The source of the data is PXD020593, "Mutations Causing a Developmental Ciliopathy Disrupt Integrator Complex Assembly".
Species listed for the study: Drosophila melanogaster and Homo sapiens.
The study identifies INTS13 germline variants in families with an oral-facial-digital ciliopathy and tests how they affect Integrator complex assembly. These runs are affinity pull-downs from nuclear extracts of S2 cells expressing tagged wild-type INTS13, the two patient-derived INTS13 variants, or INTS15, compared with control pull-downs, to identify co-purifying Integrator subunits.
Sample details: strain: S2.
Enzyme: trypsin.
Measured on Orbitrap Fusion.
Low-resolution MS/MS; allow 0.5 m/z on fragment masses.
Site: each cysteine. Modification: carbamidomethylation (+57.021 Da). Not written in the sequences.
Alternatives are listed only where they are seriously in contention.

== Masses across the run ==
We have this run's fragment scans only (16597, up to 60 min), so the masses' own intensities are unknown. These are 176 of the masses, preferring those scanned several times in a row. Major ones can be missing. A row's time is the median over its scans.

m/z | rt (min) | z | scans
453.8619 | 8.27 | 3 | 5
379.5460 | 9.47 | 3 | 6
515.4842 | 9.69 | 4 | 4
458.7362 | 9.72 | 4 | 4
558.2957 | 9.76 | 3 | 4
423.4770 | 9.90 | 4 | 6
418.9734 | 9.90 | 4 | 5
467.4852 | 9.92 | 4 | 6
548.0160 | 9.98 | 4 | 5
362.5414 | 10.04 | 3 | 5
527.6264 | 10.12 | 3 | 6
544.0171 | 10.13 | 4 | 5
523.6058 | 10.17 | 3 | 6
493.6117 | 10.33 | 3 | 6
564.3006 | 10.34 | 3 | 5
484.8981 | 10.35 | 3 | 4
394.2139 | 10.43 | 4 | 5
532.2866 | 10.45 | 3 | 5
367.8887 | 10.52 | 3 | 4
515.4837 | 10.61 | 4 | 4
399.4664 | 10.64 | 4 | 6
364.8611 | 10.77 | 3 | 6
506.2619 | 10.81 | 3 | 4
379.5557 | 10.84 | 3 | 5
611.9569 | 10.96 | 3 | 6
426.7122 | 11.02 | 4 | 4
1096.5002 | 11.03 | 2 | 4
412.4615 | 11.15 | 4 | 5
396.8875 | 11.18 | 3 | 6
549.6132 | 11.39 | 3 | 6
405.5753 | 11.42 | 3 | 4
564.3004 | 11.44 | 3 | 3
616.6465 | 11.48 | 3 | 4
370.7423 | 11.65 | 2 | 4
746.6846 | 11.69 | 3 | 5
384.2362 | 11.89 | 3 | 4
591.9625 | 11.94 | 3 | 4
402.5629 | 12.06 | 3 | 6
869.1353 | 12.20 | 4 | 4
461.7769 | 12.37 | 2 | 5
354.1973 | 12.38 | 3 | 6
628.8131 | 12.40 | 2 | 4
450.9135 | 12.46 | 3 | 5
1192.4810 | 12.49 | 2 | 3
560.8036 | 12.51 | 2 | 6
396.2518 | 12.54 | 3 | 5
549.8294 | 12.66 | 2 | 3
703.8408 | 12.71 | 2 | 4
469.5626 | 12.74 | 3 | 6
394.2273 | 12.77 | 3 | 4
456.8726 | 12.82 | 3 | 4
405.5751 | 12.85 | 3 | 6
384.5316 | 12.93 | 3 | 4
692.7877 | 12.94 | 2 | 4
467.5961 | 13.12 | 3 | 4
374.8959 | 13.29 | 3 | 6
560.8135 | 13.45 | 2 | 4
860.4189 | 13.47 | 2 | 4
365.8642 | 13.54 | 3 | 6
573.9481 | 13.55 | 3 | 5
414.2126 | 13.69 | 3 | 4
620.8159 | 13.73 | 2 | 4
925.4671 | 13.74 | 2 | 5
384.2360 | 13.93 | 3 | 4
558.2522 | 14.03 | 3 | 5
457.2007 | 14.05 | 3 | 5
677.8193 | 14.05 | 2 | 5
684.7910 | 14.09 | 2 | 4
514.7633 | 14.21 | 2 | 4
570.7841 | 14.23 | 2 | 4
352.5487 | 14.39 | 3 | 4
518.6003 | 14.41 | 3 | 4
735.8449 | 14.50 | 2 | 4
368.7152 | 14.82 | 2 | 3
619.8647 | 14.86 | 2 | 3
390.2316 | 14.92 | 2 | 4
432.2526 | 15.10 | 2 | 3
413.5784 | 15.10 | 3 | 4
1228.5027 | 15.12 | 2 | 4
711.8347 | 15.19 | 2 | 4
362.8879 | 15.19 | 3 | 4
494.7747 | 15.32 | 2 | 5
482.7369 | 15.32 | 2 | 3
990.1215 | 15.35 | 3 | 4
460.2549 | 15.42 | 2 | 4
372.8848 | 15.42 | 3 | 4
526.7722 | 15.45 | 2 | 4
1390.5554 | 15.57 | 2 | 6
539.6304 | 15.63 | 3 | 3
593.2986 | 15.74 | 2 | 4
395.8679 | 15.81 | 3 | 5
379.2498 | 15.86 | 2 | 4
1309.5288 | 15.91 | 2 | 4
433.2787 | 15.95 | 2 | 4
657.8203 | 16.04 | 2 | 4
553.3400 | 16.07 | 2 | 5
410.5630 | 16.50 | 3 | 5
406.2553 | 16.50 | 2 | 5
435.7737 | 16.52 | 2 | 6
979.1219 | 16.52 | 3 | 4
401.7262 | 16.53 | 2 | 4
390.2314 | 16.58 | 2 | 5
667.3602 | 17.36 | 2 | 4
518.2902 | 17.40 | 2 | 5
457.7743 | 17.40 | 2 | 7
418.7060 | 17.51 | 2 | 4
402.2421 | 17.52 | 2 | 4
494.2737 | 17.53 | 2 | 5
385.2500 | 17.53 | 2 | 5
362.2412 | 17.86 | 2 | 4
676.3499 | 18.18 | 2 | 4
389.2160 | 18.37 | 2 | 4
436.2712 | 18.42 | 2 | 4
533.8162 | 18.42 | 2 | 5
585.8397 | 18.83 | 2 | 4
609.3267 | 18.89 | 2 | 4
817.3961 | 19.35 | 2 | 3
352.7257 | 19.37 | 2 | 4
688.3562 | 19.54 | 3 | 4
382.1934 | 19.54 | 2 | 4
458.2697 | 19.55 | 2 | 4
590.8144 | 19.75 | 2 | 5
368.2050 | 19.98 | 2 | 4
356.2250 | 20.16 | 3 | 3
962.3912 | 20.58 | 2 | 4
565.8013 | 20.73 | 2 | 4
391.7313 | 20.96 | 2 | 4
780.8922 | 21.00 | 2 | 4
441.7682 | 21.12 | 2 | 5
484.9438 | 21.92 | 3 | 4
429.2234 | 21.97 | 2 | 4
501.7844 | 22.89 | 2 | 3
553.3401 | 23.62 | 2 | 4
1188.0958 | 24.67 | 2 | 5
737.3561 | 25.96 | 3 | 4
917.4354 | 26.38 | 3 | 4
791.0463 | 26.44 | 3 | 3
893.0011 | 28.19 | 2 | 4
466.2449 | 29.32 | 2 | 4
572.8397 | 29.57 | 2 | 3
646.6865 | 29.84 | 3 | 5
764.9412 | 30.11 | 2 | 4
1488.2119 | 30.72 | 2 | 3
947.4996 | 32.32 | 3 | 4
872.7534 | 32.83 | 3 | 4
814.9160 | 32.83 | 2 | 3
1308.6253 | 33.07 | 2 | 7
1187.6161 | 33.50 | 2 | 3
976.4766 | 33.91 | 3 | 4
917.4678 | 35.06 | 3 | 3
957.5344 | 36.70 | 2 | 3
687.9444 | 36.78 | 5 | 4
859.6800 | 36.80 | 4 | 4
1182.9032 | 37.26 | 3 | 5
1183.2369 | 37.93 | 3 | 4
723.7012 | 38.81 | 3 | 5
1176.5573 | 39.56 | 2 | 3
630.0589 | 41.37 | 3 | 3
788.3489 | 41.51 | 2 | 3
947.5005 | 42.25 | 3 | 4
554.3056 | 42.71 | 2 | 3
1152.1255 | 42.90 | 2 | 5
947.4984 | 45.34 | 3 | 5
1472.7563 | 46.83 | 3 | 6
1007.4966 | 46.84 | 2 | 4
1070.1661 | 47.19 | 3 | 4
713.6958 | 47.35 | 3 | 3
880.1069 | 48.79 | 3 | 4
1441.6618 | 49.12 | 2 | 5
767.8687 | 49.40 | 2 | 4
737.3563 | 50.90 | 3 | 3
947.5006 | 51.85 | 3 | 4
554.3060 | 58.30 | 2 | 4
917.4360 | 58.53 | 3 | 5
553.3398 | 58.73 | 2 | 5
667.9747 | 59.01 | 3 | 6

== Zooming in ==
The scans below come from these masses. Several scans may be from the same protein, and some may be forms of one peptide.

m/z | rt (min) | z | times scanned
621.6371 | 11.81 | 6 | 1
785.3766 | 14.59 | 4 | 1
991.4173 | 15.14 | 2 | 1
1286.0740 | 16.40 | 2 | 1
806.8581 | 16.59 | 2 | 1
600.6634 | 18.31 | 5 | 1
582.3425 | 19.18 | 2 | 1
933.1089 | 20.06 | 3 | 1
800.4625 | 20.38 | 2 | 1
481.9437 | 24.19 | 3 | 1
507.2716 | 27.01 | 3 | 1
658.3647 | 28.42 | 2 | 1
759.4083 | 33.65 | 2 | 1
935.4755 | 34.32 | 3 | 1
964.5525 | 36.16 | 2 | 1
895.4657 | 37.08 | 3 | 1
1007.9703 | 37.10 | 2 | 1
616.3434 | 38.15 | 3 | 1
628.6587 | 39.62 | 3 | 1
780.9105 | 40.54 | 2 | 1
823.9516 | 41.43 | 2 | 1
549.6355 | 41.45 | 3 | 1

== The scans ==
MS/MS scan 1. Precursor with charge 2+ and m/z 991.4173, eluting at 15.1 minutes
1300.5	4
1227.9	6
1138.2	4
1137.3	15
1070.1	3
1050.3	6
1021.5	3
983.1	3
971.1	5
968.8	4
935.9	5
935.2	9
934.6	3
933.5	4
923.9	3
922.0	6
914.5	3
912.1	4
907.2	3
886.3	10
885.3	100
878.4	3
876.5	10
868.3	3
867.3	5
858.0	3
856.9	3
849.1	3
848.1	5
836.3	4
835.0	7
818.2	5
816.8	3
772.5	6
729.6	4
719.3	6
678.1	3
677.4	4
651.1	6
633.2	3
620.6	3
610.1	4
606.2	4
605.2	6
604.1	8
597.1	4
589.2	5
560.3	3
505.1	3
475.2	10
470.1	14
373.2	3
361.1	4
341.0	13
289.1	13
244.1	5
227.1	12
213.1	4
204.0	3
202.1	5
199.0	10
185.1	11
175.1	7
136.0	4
Best candidate: IVPENEYSDSEDEGEGGR
ID confidence: 99%
Protein: Histone deacetylase HDAC1 (HDAC1, Q94517)
Explained peaks: 136.0 imm(Y); 175.1 y1; 185.1 a2; 213.1 b2; 289.1 y3; 475.2 y5; 604.1 y6; 719.3 y7; 848.1 y8; 849.1 y8 iso1; 876.5 y16-H2O++; 885.3 y16++; 935.2 y9; 1050.3 y10; 1137.3 y11; 1138.2 y11 iso1; 1300.5 y12

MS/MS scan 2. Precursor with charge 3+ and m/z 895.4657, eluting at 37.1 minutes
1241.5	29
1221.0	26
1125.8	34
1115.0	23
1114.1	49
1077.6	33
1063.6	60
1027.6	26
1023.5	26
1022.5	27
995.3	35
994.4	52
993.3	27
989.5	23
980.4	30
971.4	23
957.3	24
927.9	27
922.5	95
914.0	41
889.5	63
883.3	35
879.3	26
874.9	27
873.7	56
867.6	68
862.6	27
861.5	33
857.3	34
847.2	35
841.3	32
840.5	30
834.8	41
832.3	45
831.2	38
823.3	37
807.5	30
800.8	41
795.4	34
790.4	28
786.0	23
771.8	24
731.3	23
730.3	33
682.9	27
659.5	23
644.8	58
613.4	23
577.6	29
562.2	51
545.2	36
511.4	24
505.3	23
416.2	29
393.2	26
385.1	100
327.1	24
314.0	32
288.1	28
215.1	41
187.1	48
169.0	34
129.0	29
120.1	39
Best candidate: SGVTLTADLLLYTLDHNEDLDIPR
ID confidence: 90%
Protein: protein-tyrosine-phosphatase (Pez, Q9V3V3)
Explained peaks: 327.1 b4-H2O; 385.1 y3; 613.4 y5; 800.8 y13++; 857.3 y7 or y14++; 889.5 p-H2O+++; 914.0 y15++; 971.4 y8 or b10; 1027.6 b19-H2O++; 1063.6 y18++; 1114.1 y19++; 1221.0 y21++

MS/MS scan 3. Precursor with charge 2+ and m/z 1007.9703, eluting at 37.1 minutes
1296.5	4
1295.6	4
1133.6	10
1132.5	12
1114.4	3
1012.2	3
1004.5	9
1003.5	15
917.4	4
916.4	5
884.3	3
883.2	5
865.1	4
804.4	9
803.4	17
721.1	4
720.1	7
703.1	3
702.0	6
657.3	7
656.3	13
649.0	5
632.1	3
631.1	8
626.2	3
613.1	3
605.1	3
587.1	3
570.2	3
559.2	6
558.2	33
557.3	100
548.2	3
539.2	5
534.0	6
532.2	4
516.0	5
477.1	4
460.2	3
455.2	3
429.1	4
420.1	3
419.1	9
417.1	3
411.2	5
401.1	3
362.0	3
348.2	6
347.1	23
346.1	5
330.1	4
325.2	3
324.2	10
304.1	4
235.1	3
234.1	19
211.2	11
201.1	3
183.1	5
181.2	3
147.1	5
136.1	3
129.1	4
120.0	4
Best candidate: DGMDDDAYESIFVPIISK
ID confidence: 99%
Protein: Histone deacetylase HDAC1 (HDAC1, Q94517)
Explained peaks: 120.0 imm(F); 136.1 imm(Y); 147.1 y1; 234.1 y2; 304.1 b3; 330.1 y3-NH3; 347.1 y3; 401.1 b4-H2O; 419.1 b4; 420.1 b4 iso1; 460.2 y4; 516.0 b5-H2O; 534.0 b5; 539.2 y5-H2O; 557.3 y5; 558.2 y5 iso1; 631.1 b6-H2O; 656.3 y6; 657.3 y6 iso1; 702.0 b7-H2O; 720.1 b7; 721.1 b7 iso1; 803.4 y7; 804.4 y7 iso1; 865.1 b8-H2O; 883.2 b8; 884.3 b8 iso1; 916.4 y8; 1003.5 y9; 1004.5 y9 iso1; 1012.2 b9; 1132.5 y10; 1133.6 y10 iso1; 1295.6 y11; 1296.5 y11 iso1

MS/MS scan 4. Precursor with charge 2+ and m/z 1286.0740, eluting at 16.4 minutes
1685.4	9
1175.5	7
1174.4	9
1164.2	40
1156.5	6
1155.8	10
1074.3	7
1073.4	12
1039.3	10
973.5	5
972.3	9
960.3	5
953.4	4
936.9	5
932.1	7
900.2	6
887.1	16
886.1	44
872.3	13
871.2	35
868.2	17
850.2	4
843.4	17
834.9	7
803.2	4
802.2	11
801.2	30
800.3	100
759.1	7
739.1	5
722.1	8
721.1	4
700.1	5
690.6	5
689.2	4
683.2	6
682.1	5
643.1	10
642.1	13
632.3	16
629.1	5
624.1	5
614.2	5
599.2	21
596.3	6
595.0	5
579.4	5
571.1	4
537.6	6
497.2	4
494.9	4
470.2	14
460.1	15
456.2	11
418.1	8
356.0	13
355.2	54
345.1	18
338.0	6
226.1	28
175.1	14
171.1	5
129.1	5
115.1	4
Best candidate: EDPQETGEPAGNTATTTAPAGDDAVR
ID confidence: 99%
Protein: Eukaryotic translation initiation factor 4E1 (eIF4E1, P48598)
Explained peaks: 175.1 y1; 345.1 y3; 460.1 y4; 470.2 b4; 571.1 a5; 599.2 b5; 632.3 y6; 682.1 b6-H2O; 683.2 b6-NH3; 700.1 b6; 739.1 b7-H2O; 800.3 y8; 801.2 y8 iso1; 843.4 y18++; 868.2 b8-H2O; 871.2 y9; 872.3 y9 iso1; 886.1 b8; 887.1 b8 iso1; 972.3 y10; 973.5 y10 iso1; 1073.4 y11; 1074.3 y11 iso1; 1156.5 y12-H2O; 1164.2 y24++; 1174.4 y12; 1175.5 y12 iso1

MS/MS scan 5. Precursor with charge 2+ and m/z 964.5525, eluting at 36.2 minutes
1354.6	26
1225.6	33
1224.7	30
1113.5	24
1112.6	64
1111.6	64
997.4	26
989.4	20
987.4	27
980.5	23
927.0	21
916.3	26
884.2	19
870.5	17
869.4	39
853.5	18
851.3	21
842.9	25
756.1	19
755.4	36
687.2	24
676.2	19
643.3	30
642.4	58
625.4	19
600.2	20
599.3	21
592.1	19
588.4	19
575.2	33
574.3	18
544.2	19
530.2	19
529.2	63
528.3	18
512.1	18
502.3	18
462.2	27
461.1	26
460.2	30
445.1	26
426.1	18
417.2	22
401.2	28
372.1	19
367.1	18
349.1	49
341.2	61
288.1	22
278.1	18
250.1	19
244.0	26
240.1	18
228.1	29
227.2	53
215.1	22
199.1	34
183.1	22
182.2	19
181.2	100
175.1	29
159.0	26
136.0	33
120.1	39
Best candidate: LLNYAELNQNIIQLLR
ID confidence: 99%
Protein: LD09503p (CG4877, Q95RV6)
Explained peaks: 136.0 imm(Y); 175.1 y1; 199.1 a2; 227.2 b2; 288.1 y2; 341.2 b3; 401.2 y3; 529.2 y4; 530.2 y4 iso1; 575.2 b5; 625.4 y5-NH3; 642.4 y5; 643.3 y5 iso1; 687.2 b6-NH3; 755.4 y6; 869.4 y7; 870.5 y7 iso1; 980.5 y8-NH3; 997.4 y8; 1111.6 y9; 1224.7 y10

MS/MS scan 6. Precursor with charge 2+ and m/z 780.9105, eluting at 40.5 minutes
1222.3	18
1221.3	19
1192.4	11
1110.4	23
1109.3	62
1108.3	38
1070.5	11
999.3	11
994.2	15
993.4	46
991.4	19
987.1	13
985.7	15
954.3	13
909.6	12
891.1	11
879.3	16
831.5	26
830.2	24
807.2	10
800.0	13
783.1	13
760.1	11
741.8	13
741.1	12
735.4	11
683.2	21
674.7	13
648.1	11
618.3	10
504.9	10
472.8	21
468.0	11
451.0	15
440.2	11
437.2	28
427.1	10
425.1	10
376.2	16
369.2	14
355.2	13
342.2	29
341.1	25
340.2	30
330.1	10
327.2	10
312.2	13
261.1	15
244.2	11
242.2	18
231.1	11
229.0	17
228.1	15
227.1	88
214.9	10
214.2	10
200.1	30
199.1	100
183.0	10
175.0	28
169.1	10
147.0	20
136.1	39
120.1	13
Best candidate: LILLDYFMDYVR
ID confidence: 99%
Protein: LD46837p (A9UNG7)
Explained peaks: 120.1 imm(F); 136.1 imm(Y); 175.0 y1; 199.1 a2; 227.1 b2; 312.2 a3; 340.2 b3; 425.1 a4; 437.2 y3; 683.2 y5; 830.2 y6; 991.4 b8-H2O; 993.4 y7; 994.2 y7 iso1; 1108.3 y8; 1221.3 y9; 1222.3 y9 iso1

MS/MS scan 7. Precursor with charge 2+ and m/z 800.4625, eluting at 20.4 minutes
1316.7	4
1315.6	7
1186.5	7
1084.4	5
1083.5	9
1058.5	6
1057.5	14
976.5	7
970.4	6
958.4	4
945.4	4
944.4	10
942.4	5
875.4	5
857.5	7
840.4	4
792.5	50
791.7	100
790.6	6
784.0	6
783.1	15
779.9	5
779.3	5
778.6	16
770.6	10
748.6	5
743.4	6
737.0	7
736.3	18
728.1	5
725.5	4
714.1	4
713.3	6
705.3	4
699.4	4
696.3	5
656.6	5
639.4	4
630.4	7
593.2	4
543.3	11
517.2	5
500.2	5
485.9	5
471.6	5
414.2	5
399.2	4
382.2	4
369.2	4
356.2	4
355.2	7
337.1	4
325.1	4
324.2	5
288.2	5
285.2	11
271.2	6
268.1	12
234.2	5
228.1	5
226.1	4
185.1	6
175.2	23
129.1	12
Best candidate: KREELSNILTQLR
ID confidence: 99%
Protein: Large ribosomal subunit protein eL36 (RpL36, P49630)
Explained peaks: 175.2 y1; 268.1 b2-NH3; 271.2 y2-NH3; 285.2 b2; 288.2 y2; 399.2 y3-NH3; 414.2 b3; 500.2 y4-NH3; 517.2 y4; 543.3 b4; 630.4 y5; 639.4 b5-NH3; 736.3 y12++; 791.7 p-H2O++; 944.4 y8; 945.4 y8 iso1; 970.4 b8; 1057.5 y9; 1058.5 y9 iso1; 1083.5 b9; 1084.4 b9 iso1; 1186.5 y10; 1315.6 y11; 1316.7 y11 iso1

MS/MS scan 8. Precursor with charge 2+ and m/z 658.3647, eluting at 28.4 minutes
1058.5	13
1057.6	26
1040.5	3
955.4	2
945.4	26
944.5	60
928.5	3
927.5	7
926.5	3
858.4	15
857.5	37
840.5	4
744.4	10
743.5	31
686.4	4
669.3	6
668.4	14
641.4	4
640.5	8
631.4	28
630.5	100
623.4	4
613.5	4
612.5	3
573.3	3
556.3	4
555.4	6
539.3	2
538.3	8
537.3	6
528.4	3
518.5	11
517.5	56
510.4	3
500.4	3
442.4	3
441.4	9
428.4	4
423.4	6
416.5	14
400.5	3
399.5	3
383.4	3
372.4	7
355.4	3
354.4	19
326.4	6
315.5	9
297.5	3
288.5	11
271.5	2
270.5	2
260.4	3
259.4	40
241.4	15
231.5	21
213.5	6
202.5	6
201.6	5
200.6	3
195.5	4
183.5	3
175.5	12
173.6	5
Compared with scan 7, this peptide measures about 284.20 Da lighter. Shared peaks include that scan's y2, y4, y5, y8 and y9. Moved by the same mass: that scan's b4 to 259.4 (b2 here), b8 to 686.4 (b6 here).
Best candidate: EELSNILTQLR
ID confidence: 99%
Protein: Large ribosomal subunit protein eL36 (RpL36, P49630)
Explained peaks: 241.4 b2-H2O; 259.4 b2; 288.5 y2; 354.4 b3-H2O; 355.4 b3-H2O iso1; 416.5 y3; 441.4 b4-H2O; 442.4 b4-H2O iso1; 500.4 y4-NH3; 517.5 y4; 518.5 y4 iso1; 555.4 b5-H2O; 573.3 b5; 612.5 y5-H2O; 613.5 y5-NH3; 630.5 y5; 631.4 y5 iso1; 668.4 b6-H2O; 686.4 b6; 743.5 y6; 744.4 y6 iso1; 857.5 y7; 858.4 y7 iso1; 944.5 y8; 945.4 y8 iso1; 1057.6 y9; 1058.5 y9 iso1

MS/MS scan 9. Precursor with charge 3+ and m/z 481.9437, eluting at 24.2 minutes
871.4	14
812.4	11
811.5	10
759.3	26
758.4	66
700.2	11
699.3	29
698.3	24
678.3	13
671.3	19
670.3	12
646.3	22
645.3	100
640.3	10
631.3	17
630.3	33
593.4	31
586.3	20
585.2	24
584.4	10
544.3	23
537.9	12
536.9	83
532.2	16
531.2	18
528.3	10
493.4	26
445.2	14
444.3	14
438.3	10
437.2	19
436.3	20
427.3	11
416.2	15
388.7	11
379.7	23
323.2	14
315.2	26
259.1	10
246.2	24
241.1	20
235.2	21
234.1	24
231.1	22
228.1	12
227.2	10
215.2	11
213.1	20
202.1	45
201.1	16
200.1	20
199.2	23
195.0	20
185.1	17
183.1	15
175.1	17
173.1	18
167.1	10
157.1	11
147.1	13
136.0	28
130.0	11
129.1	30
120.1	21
Relative to scan 8, this peptide measures about 128.09 Da heavier. The peaks in common include scan 8's b2. Shifted by that mass: scan 8's y2 to 416.2 (y3 here), y3 to 544.3 (y4 here), y4 to 645.3 (y5 here), y5 to 758.4 (y6 here), y6 to 871.4 (y7 here).
Best candidate: EELSNILTQLRK
ID confidence: 99%
Protein: Large ribosomal subunit protein eL36 (RpL36, P49630)
Explained peaks: 129.1 y1-H2O; 147.1 y1; 231.1 a2; 241.1 b2-H2O; 259.1 b2; 379.7 y6++; 416.2 y3; 436.3 y7++; 493.4 y8++; 536.9 y9++; 544.3 y4; 593.4 y10++; 645.3 y5; 646.3 y5 iso1; 758.4 y6; 759.3 y6 iso1; 871.4 y7

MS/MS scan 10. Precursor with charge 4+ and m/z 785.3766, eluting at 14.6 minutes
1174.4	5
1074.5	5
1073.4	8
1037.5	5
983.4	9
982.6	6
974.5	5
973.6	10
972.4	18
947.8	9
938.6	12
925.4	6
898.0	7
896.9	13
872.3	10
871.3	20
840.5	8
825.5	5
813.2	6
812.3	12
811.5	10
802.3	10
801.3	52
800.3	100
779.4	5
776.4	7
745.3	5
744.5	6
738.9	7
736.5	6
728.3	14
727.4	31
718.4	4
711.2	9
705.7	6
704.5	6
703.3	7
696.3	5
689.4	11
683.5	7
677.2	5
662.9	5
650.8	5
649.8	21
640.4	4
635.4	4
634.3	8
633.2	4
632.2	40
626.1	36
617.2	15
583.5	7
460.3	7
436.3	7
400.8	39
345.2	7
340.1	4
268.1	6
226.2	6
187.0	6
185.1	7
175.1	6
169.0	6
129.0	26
Compared with scan 4, the neutral mass is about 567.34 Da heavier. The peaks in common include that scan's y3, y4, y6, y8, y9, y10, y11 and y12. Shifted by that mass: that scan's b4 to 1037.5 (b9 here).
Best candidate: DVKPKEDPQETGEPAGNTATTTAPAGDDAVR
ID confidence: 99%
Protein: Eukaryotic translation initiation factor 4E1 (eIF4E1, P48598)
Explained peaks: 175.1 y1; 187.0 a2; 345.2 y3; 400.8 y8++; 436.3 y9++; 460.3 y4; 632.2 y6; 633.2 y6 iso1; 634.3 b11++; 662.9 b12++; 689.4 b20+++; 703.3 y7; 727.4 b13++; 800.3 y8; 801.3 y8 iso1; 811.5 b15++; 812.3 b7; 813.2 b7 iso1; 871.3 y9; 872.3 y9 iso1; 896.9 b17++; 938.6 b18-H2O++; 947.8 b18++; 972.4 y10; 973.6 y10 iso1; 983.4 b19++; 1037.5 b9; 1073.4 y11; 1074.5 y11 iso1; 1174.4 y12

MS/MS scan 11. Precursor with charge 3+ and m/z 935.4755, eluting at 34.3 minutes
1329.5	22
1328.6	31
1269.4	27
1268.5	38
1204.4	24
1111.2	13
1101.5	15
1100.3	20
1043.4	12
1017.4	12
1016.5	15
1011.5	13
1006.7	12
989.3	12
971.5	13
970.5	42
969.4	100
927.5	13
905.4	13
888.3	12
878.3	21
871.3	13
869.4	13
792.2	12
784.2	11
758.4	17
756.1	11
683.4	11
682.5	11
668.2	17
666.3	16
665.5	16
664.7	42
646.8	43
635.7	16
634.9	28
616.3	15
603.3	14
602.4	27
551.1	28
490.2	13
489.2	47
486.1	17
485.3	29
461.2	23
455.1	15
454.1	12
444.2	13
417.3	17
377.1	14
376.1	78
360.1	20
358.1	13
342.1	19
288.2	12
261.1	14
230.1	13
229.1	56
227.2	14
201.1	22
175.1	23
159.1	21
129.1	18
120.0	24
Best candidate: NDKTFWLTTNAAIPMMPVENIEIR
ID confidence: 99%
Protein: Collagen alpha-1(IV) chain (Col4a1, P08120)
Explained peaks: 120.0 imm(F); 159.1 imm(W); 175.1 y1; 288.2 y2; 358.1 b3; 417.3 y3; 485.3 y8++; 616.3 y10++; 646.8 b11++; 664.7 y11++; 682.5 b12++; 792.2 b6 or y14++; 888.3 b7-NH3; 905.4 b7; 969.4 y8; 970.5 y8 iso1; 989.3 b8-NH3; 1016.5 b18++; 1100.3 y19++ or y9; 1204.4 b10-NH3; 1328.6 y11; 1329.5 y11 iso1

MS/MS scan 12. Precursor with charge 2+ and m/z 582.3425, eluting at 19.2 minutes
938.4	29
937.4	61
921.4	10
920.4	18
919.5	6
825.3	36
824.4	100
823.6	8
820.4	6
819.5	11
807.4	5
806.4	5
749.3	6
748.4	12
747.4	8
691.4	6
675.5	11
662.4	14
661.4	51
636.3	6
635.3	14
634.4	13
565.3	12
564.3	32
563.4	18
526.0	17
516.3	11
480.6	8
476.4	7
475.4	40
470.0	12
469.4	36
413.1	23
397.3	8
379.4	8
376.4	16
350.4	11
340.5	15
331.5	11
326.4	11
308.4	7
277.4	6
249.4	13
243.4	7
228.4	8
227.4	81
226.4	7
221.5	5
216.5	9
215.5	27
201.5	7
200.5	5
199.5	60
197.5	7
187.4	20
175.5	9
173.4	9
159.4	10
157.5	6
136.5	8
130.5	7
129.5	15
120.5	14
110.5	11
Best candidate: LLLNYAITSR
ID confidence: 50%
Protein: Isoform 2 of Polyribonucleotide 5'-hydroxyl-kinase Clp1 (CLP1, Q92989-2, Homo sapiens), if the peptide is right
Explained peaks: 227.4 b2; 340.5 b3; 413.1 y7++; 469.4 y8++; 526.0 y9++; 806.4 y7-H2O; 807.4 y7-NH3; 824.4 y7; 825.3 y7 iso1; 919.5 y8-H2O; 937.4 y8; 938.4 y8 iso1

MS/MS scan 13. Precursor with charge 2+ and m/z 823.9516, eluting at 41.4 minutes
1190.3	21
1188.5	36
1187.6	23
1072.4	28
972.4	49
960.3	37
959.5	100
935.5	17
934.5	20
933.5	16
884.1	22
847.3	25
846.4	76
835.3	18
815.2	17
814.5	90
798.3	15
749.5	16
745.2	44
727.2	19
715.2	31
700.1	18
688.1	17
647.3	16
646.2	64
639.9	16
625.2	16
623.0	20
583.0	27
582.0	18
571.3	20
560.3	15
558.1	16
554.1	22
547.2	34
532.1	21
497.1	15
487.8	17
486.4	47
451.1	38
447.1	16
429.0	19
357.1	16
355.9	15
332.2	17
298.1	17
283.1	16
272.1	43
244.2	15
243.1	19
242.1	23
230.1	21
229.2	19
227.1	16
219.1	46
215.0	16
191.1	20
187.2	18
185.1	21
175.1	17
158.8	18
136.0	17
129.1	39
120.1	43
Best candidate: SMIQDLLTVVFQPR
ID confidence: 99%
Protein: Uncharacterized protein, isoform A (Dmel\CG7692, Q9VVF8)
Explained peaks: 120.1 imm(F); 175.1 y1; 191.1 a2; 219.1 b2; 272.1 y2; 547.2 y4; 558.1 b5-NH3; 646.2 y5; 647.3 y5 iso1; 715.2 y12++; 745.2 y6; 814.5 p-H2O++; 846.4 y7; 847.3 y7 iso1; 959.5 y8; 960.3 y8 iso1; 1072.4 y9 or a10; 1187.6 y10

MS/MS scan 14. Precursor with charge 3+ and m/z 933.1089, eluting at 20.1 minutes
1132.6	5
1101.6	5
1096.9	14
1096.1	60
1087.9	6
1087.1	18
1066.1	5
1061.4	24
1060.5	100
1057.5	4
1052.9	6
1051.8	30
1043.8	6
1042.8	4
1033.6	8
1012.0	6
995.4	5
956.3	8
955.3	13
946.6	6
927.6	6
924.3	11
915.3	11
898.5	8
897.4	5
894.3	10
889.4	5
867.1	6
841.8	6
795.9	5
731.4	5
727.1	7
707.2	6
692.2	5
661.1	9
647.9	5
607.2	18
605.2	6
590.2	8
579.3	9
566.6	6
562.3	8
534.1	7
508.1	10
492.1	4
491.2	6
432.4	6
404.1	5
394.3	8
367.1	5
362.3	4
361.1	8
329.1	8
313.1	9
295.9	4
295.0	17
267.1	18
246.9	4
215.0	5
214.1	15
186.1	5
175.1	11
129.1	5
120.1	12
Best candidate: FFVNVAPINNSNSSSSHTTTSSNTQR
ID confidence: 99%
Protein: Transcription factor E2f1 (E2f1, Q27368)
Explained peaks: 120.1 imm(F); 175.1 y1; 267.1 a2; 295.0 b2; 394.3 b3; 404.1 y3; 491.2 b4-NH3; 508.1 b4; 579.3 a5; 590.2 b5-NH3; 605.2 y5; 607.2 b5; 661.1 b6-NH3; 692.2 y6; 894.3 y8; 898.5 y17++; 955.3 y18++; 995.4 y9; 1012.0 y19++; 1060.5 y20++; 1087.1 y21-H2O++; 1096.1 y21++

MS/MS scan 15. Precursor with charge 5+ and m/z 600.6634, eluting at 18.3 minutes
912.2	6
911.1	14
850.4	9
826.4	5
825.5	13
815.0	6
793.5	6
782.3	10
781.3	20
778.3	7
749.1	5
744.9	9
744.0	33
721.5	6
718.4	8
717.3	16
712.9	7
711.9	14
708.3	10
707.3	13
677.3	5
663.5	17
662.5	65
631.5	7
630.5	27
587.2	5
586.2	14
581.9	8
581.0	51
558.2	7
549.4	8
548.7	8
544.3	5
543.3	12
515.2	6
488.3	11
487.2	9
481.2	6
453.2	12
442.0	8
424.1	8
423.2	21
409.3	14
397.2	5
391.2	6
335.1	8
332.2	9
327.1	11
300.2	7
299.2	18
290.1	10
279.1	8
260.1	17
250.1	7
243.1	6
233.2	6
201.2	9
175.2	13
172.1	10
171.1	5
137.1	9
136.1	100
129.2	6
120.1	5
Best candidate: VCYYYDSDIGNYYYGQGHPM(+15.99)KPHR
ID confidence: 99%
Protein: Histone deacetylase HDAC1 (HDAC1, Q94517)
Explained peaks: 136.1 imm(Y); 175.2 y1; 260.1 b2; 409.3 y3; 423.2 b3; 424.1 b3 iso1; 488.3 y8++; 558.2 a4; 581.0 y10++; 586.2 b4; 587.2 b4 iso1; 662.5 y11++; 744.0 y12++; 781.3 y6; 782.3 y6 iso1; 825.5 y13++; 911.1 y15++

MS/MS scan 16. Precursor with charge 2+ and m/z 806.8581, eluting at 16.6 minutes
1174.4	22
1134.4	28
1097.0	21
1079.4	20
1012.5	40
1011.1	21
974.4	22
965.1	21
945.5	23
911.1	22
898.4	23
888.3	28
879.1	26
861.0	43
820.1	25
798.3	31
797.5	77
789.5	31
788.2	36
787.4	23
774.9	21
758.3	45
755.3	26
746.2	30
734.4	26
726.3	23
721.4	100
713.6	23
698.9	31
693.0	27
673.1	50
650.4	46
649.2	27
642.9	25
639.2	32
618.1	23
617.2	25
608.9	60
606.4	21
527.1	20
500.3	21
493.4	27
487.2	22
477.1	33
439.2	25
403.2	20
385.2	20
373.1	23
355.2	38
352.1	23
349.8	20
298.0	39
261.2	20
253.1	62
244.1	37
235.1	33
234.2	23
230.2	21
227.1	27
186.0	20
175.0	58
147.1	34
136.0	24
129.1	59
Best candidate: HDADAELDEDVVER
ID confidence: 99%
Protein: Transcription factor E2f1 (E2f1, Q27368)
Explained peaks: 175.0 y1; 235.1 b2-H2O; 253.1 b2; 385.2 y3-H2O; 403.2 y3; 439.2 b4; 617.2 y5; 639.2 b6; 746.2 y6; 797.5 p-H2O++; 974.4 y8; 1174.4 y10

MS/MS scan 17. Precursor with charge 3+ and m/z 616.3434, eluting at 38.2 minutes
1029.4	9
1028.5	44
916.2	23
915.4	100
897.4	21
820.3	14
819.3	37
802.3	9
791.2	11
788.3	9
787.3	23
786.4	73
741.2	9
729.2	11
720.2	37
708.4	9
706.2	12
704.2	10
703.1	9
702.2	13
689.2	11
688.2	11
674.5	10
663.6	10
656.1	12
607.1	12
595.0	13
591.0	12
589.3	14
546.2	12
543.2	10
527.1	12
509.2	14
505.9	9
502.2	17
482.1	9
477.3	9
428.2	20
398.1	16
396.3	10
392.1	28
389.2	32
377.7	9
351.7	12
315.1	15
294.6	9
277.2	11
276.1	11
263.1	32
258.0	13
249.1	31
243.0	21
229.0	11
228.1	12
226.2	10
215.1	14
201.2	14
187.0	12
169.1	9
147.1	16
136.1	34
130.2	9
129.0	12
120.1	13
Best candidate: IYDITNVLEGINILEK
ID confidence: 99%
Protein: Transcription factor E2f1 (E2f1, Q27368)
Explained peaks: 129.0 y1-H2O; 136.1 imm(Y); 147.1 y1; 249.1 a2; 258.0 y2-H2O; 276.1 y2; 389.2 y3; 392.1 b3; 502.2 y4; 702.2 b6-H2O; 720.2 b6; 729.2 y6; 786.4 y7 or b14++; 802.3 b7-NH3; 819.3 b7; 820.3 b7 iso1; 915.4 y8; 916.2 y8 iso1; 1028.5 y9; 1029.4 y9 iso1

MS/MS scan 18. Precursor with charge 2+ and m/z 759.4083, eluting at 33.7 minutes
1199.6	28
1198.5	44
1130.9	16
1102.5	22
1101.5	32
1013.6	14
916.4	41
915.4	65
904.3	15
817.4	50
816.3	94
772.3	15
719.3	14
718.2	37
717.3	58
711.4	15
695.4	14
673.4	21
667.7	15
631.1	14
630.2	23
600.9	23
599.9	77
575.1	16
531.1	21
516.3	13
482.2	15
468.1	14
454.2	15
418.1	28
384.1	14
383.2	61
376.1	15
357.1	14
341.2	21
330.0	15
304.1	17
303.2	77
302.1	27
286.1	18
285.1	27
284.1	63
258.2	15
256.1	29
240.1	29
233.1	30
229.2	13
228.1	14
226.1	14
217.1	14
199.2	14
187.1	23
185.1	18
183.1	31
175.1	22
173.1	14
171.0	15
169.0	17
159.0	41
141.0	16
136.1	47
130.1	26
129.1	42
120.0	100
Best candidate: ATFPWVVSVLDQR
ID confidence: 99%
Protein: SD22430p (Dmel\CG4259, Q9VQ75)
Explained peaks: 120.0 imm(F); 159.0 imm(W); 173.1 b2; 175.1 y1; 302.1 b3-H2O; 303.2 y2; 418.1 y3; 531.1 y4; 575.1 a5; 599.9 y10++; 630.2 y5; 673.4 y11++; 717.3 y6; 816.3 y7; 817.4 y7 iso1; 915.4 y8; 916.4 y8 iso1; 1101.5 y9; 1102.5 y9 iso1; 1198.5 y10; 1199.6 y10 iso1

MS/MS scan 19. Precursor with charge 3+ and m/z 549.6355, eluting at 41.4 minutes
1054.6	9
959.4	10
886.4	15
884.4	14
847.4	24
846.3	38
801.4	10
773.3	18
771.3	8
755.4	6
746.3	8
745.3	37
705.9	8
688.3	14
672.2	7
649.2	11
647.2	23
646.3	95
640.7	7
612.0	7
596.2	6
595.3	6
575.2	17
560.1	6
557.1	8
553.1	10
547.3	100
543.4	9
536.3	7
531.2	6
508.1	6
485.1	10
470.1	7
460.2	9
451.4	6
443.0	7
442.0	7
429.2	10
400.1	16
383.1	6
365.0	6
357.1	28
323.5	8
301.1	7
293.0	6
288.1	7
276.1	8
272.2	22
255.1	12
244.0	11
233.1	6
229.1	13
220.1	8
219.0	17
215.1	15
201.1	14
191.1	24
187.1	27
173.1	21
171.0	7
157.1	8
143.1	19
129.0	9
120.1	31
The same neutral mass as scan 13, in a different charge state and at about the same time. Shared peaks include scan 13's b2, y2, y4, y5, y6, y7 and y8.
Best candidate: SMIQDLLTVVFQPR
ID confidence: 99%
Protein: Uncharacterized protein, isoform A (Dmel\CG7692, Q9VVF8)
Explained peaks: 120.1 imm(F); 157.1 y1-H2O; 191.1 a2; 201.1 b2-H2O or y3++; 219.0 b2; 255.1 y2-NH3; 272.2 y2; 323.5 y5++; 383.1 y3-NH3; 400.1 y3; 460.2 b4; 547.3 y4; 557.1 b5-H2O; 575.2 b5; 646.3 y5; 647.2 y5 iso1; 688.3 b6 or b12++; 705.9 y12-H2O++; 745.3 y6; 746.3 y6 iso1; 801.4 b7; 846.3 y7; 847.4 y7 iso1; 884.4 b8-H2O; 959.4 y8

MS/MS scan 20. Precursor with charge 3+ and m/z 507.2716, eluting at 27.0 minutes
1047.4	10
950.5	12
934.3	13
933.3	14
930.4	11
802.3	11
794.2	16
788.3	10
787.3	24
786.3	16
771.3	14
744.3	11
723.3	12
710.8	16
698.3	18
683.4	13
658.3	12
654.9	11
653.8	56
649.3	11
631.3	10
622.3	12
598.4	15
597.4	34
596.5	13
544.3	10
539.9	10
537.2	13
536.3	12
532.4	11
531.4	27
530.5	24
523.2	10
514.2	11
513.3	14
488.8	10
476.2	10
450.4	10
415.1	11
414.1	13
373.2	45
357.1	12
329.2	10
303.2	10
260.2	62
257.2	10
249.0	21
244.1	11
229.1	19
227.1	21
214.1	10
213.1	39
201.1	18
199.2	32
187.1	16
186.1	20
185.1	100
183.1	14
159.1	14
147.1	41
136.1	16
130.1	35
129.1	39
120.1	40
Best candidate: not identified

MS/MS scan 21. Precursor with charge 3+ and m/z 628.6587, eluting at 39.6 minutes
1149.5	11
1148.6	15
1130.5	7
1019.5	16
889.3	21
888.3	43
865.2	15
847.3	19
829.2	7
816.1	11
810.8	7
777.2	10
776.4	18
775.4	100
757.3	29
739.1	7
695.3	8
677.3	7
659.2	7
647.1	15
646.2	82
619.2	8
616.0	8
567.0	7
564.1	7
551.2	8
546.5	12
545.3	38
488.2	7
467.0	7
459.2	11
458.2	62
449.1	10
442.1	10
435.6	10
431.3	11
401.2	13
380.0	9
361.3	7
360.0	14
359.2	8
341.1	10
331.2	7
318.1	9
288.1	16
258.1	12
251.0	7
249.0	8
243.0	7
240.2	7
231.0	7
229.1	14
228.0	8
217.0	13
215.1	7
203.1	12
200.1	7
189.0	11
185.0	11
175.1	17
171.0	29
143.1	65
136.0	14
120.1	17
Best candidate: GLSTFMVEMIETSGIIR
ID confidence: 99%
Protein: DNA mismatch repair protein spellchecker 1 (spel1, P43248)
Explained peaks: 120.1 imm(F); 143.1 a2; 171.0 b2; 175.1 y1; 240.2 b3-H2O; 258.1 b3; 288.1 y2; 331.2 a4; 341.1 b4-H2O; 359.2 b4; 401.2 y3; 458.2 y4; 459.2 y4 iso1; 488.2 b5-H2O; 545.3 y5; 619.2 b6-H2O; 646.2 y6; 647.1 y6 iso1; 757.3 y7-H2O; 775.4 y7; 776.4 y7 iso1; 847.3 b8-H2O; 888.3 y8; 889.3 y8 iso1; 1019.5 y9; 1130.5 y10-H2O; 1148.6 y10; 1149.5 y10 iso1

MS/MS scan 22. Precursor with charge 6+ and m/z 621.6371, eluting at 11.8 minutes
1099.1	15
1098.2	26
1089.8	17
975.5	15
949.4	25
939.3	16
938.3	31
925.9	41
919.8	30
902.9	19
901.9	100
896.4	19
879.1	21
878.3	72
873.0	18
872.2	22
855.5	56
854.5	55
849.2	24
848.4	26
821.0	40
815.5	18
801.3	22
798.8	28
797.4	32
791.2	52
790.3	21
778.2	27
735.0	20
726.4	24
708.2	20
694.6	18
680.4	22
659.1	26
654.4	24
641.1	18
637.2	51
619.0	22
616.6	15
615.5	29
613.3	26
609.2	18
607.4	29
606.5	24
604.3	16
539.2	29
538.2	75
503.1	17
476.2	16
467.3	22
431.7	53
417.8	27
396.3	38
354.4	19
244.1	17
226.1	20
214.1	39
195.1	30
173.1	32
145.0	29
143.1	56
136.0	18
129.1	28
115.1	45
Best candidate: GHNTGAVATAAAAATAGHTQQQLQQQHHHQNQQQR
ID confidence: 99%
Protein: Transcription factor E2f1 (E2f1, Q27368)
Explained peaks: 195.1 b2; 467.3 b5; 476.2 b11++; 538.2 b6; 539.2 b6 iso1; 637.2 b7; 708.2 b8; 735.0 y11++; 778.2 y18+++; 797.4 y19+++; 798.8 y12++; 801.3 y6; 821.0 y20+++; 854.5 y21+++; 855.5 y13++; 878.3 y22+++; 901.9 y23+++; 925.9 y24+++; 938.3 y7; 939.3 y7 iso1; 949.4 y25+++; 1098.2 y17++

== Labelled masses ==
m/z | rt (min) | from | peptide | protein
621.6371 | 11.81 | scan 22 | GHNTGAVATAAAAATAGHTQQQLQQQHHHQNQQQR | E2f1
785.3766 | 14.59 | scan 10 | DVKPKEDPQETGEPAGNTATTTAPAGDDAVR | eIF4E1
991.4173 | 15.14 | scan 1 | IVPENEYSDSEDEGEGGR | HDAC1
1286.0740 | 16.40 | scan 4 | EDPQETGEPAGNTATTTAPAGDDAVR | eIF4E1
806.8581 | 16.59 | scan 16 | HDADAELDEDVVER | E2f1
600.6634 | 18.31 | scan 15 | VCYYYDSDIGNYYYGQGHPM(+15.99)KPHR | HDAC1
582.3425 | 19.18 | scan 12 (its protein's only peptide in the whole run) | LLLNYAITSR (uncertain) | CLP1, if the peptide is right (rests on one peptide)
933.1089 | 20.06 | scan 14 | FFVNVAPINNSNSSSSHTTTSSNTQR | E2f1
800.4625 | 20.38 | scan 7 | KREELSNILTQLR | RpL36
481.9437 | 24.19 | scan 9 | EELSNILTQLRK | RpL36
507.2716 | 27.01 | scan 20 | unknown | -
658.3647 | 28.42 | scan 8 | EELSNILTQLR | RpL36
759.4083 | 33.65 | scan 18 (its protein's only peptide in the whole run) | ATFPWVVSVLDQR | SD22430p (Q9VQ75) (rests on one peptide)
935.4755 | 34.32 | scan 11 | NDKTFWLTTNAAIPMMPVENIEIR | Col4a1
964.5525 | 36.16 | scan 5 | LLNYAELNQNIIQLLR | LD09503p (Q95RV6)
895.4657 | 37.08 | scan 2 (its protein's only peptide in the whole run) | SGVTLTADLLLYTLDHNEDLDIPR | Pez (rests on one peptide)
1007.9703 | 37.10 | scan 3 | DGMDDDAYESIFVPIISK | HDAC1
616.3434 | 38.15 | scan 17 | IYDITNVLEGINILEK | E2f1
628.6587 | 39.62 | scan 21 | GLSTFMVEMIETSGIIR | spel1
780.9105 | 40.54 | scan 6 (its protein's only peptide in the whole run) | LILLDYFMDYVR | LD46837p (A9UNG7) (rests on one peptide)
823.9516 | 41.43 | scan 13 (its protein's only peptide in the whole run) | SMIQDLLTVVFQPR | Uncharacterized protein, isoform A (Q9VVF8) (rests on one peptide)
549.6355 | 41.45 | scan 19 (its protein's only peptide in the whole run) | SMIQDLLTVVFQPR | Uncharacterized protein, isoform A (Q9VVF8) (rests on one peptide)

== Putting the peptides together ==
- Scans 1, 3 and 15: 3 peptides of Histone deacetylase HDAC1 (HDAC1, Q94517). These scans cover residues 9-32, 228-245 and 412-429 of its 521 residues.
- Scans 4 and 10: 2 peptides of Eukaryotic translation initiation factor 4E1 (eIF4E1, P48598). These scans cover residues 44-74 of its 259 residues.
- Scans 7, 8 and 9: 3 peptides of Large ribosomal subunit protein eL36 (RpL36, P49630). These scans cover residues 96-109 of its 115 residues.
- Scans 14, 16, 17 and 22: 4 peptides of Transcription factor E2f1 (E2f1, Q27368). These scans cover residues 4-29, 110-144, 207-220 and 294-309 of its 805 residues.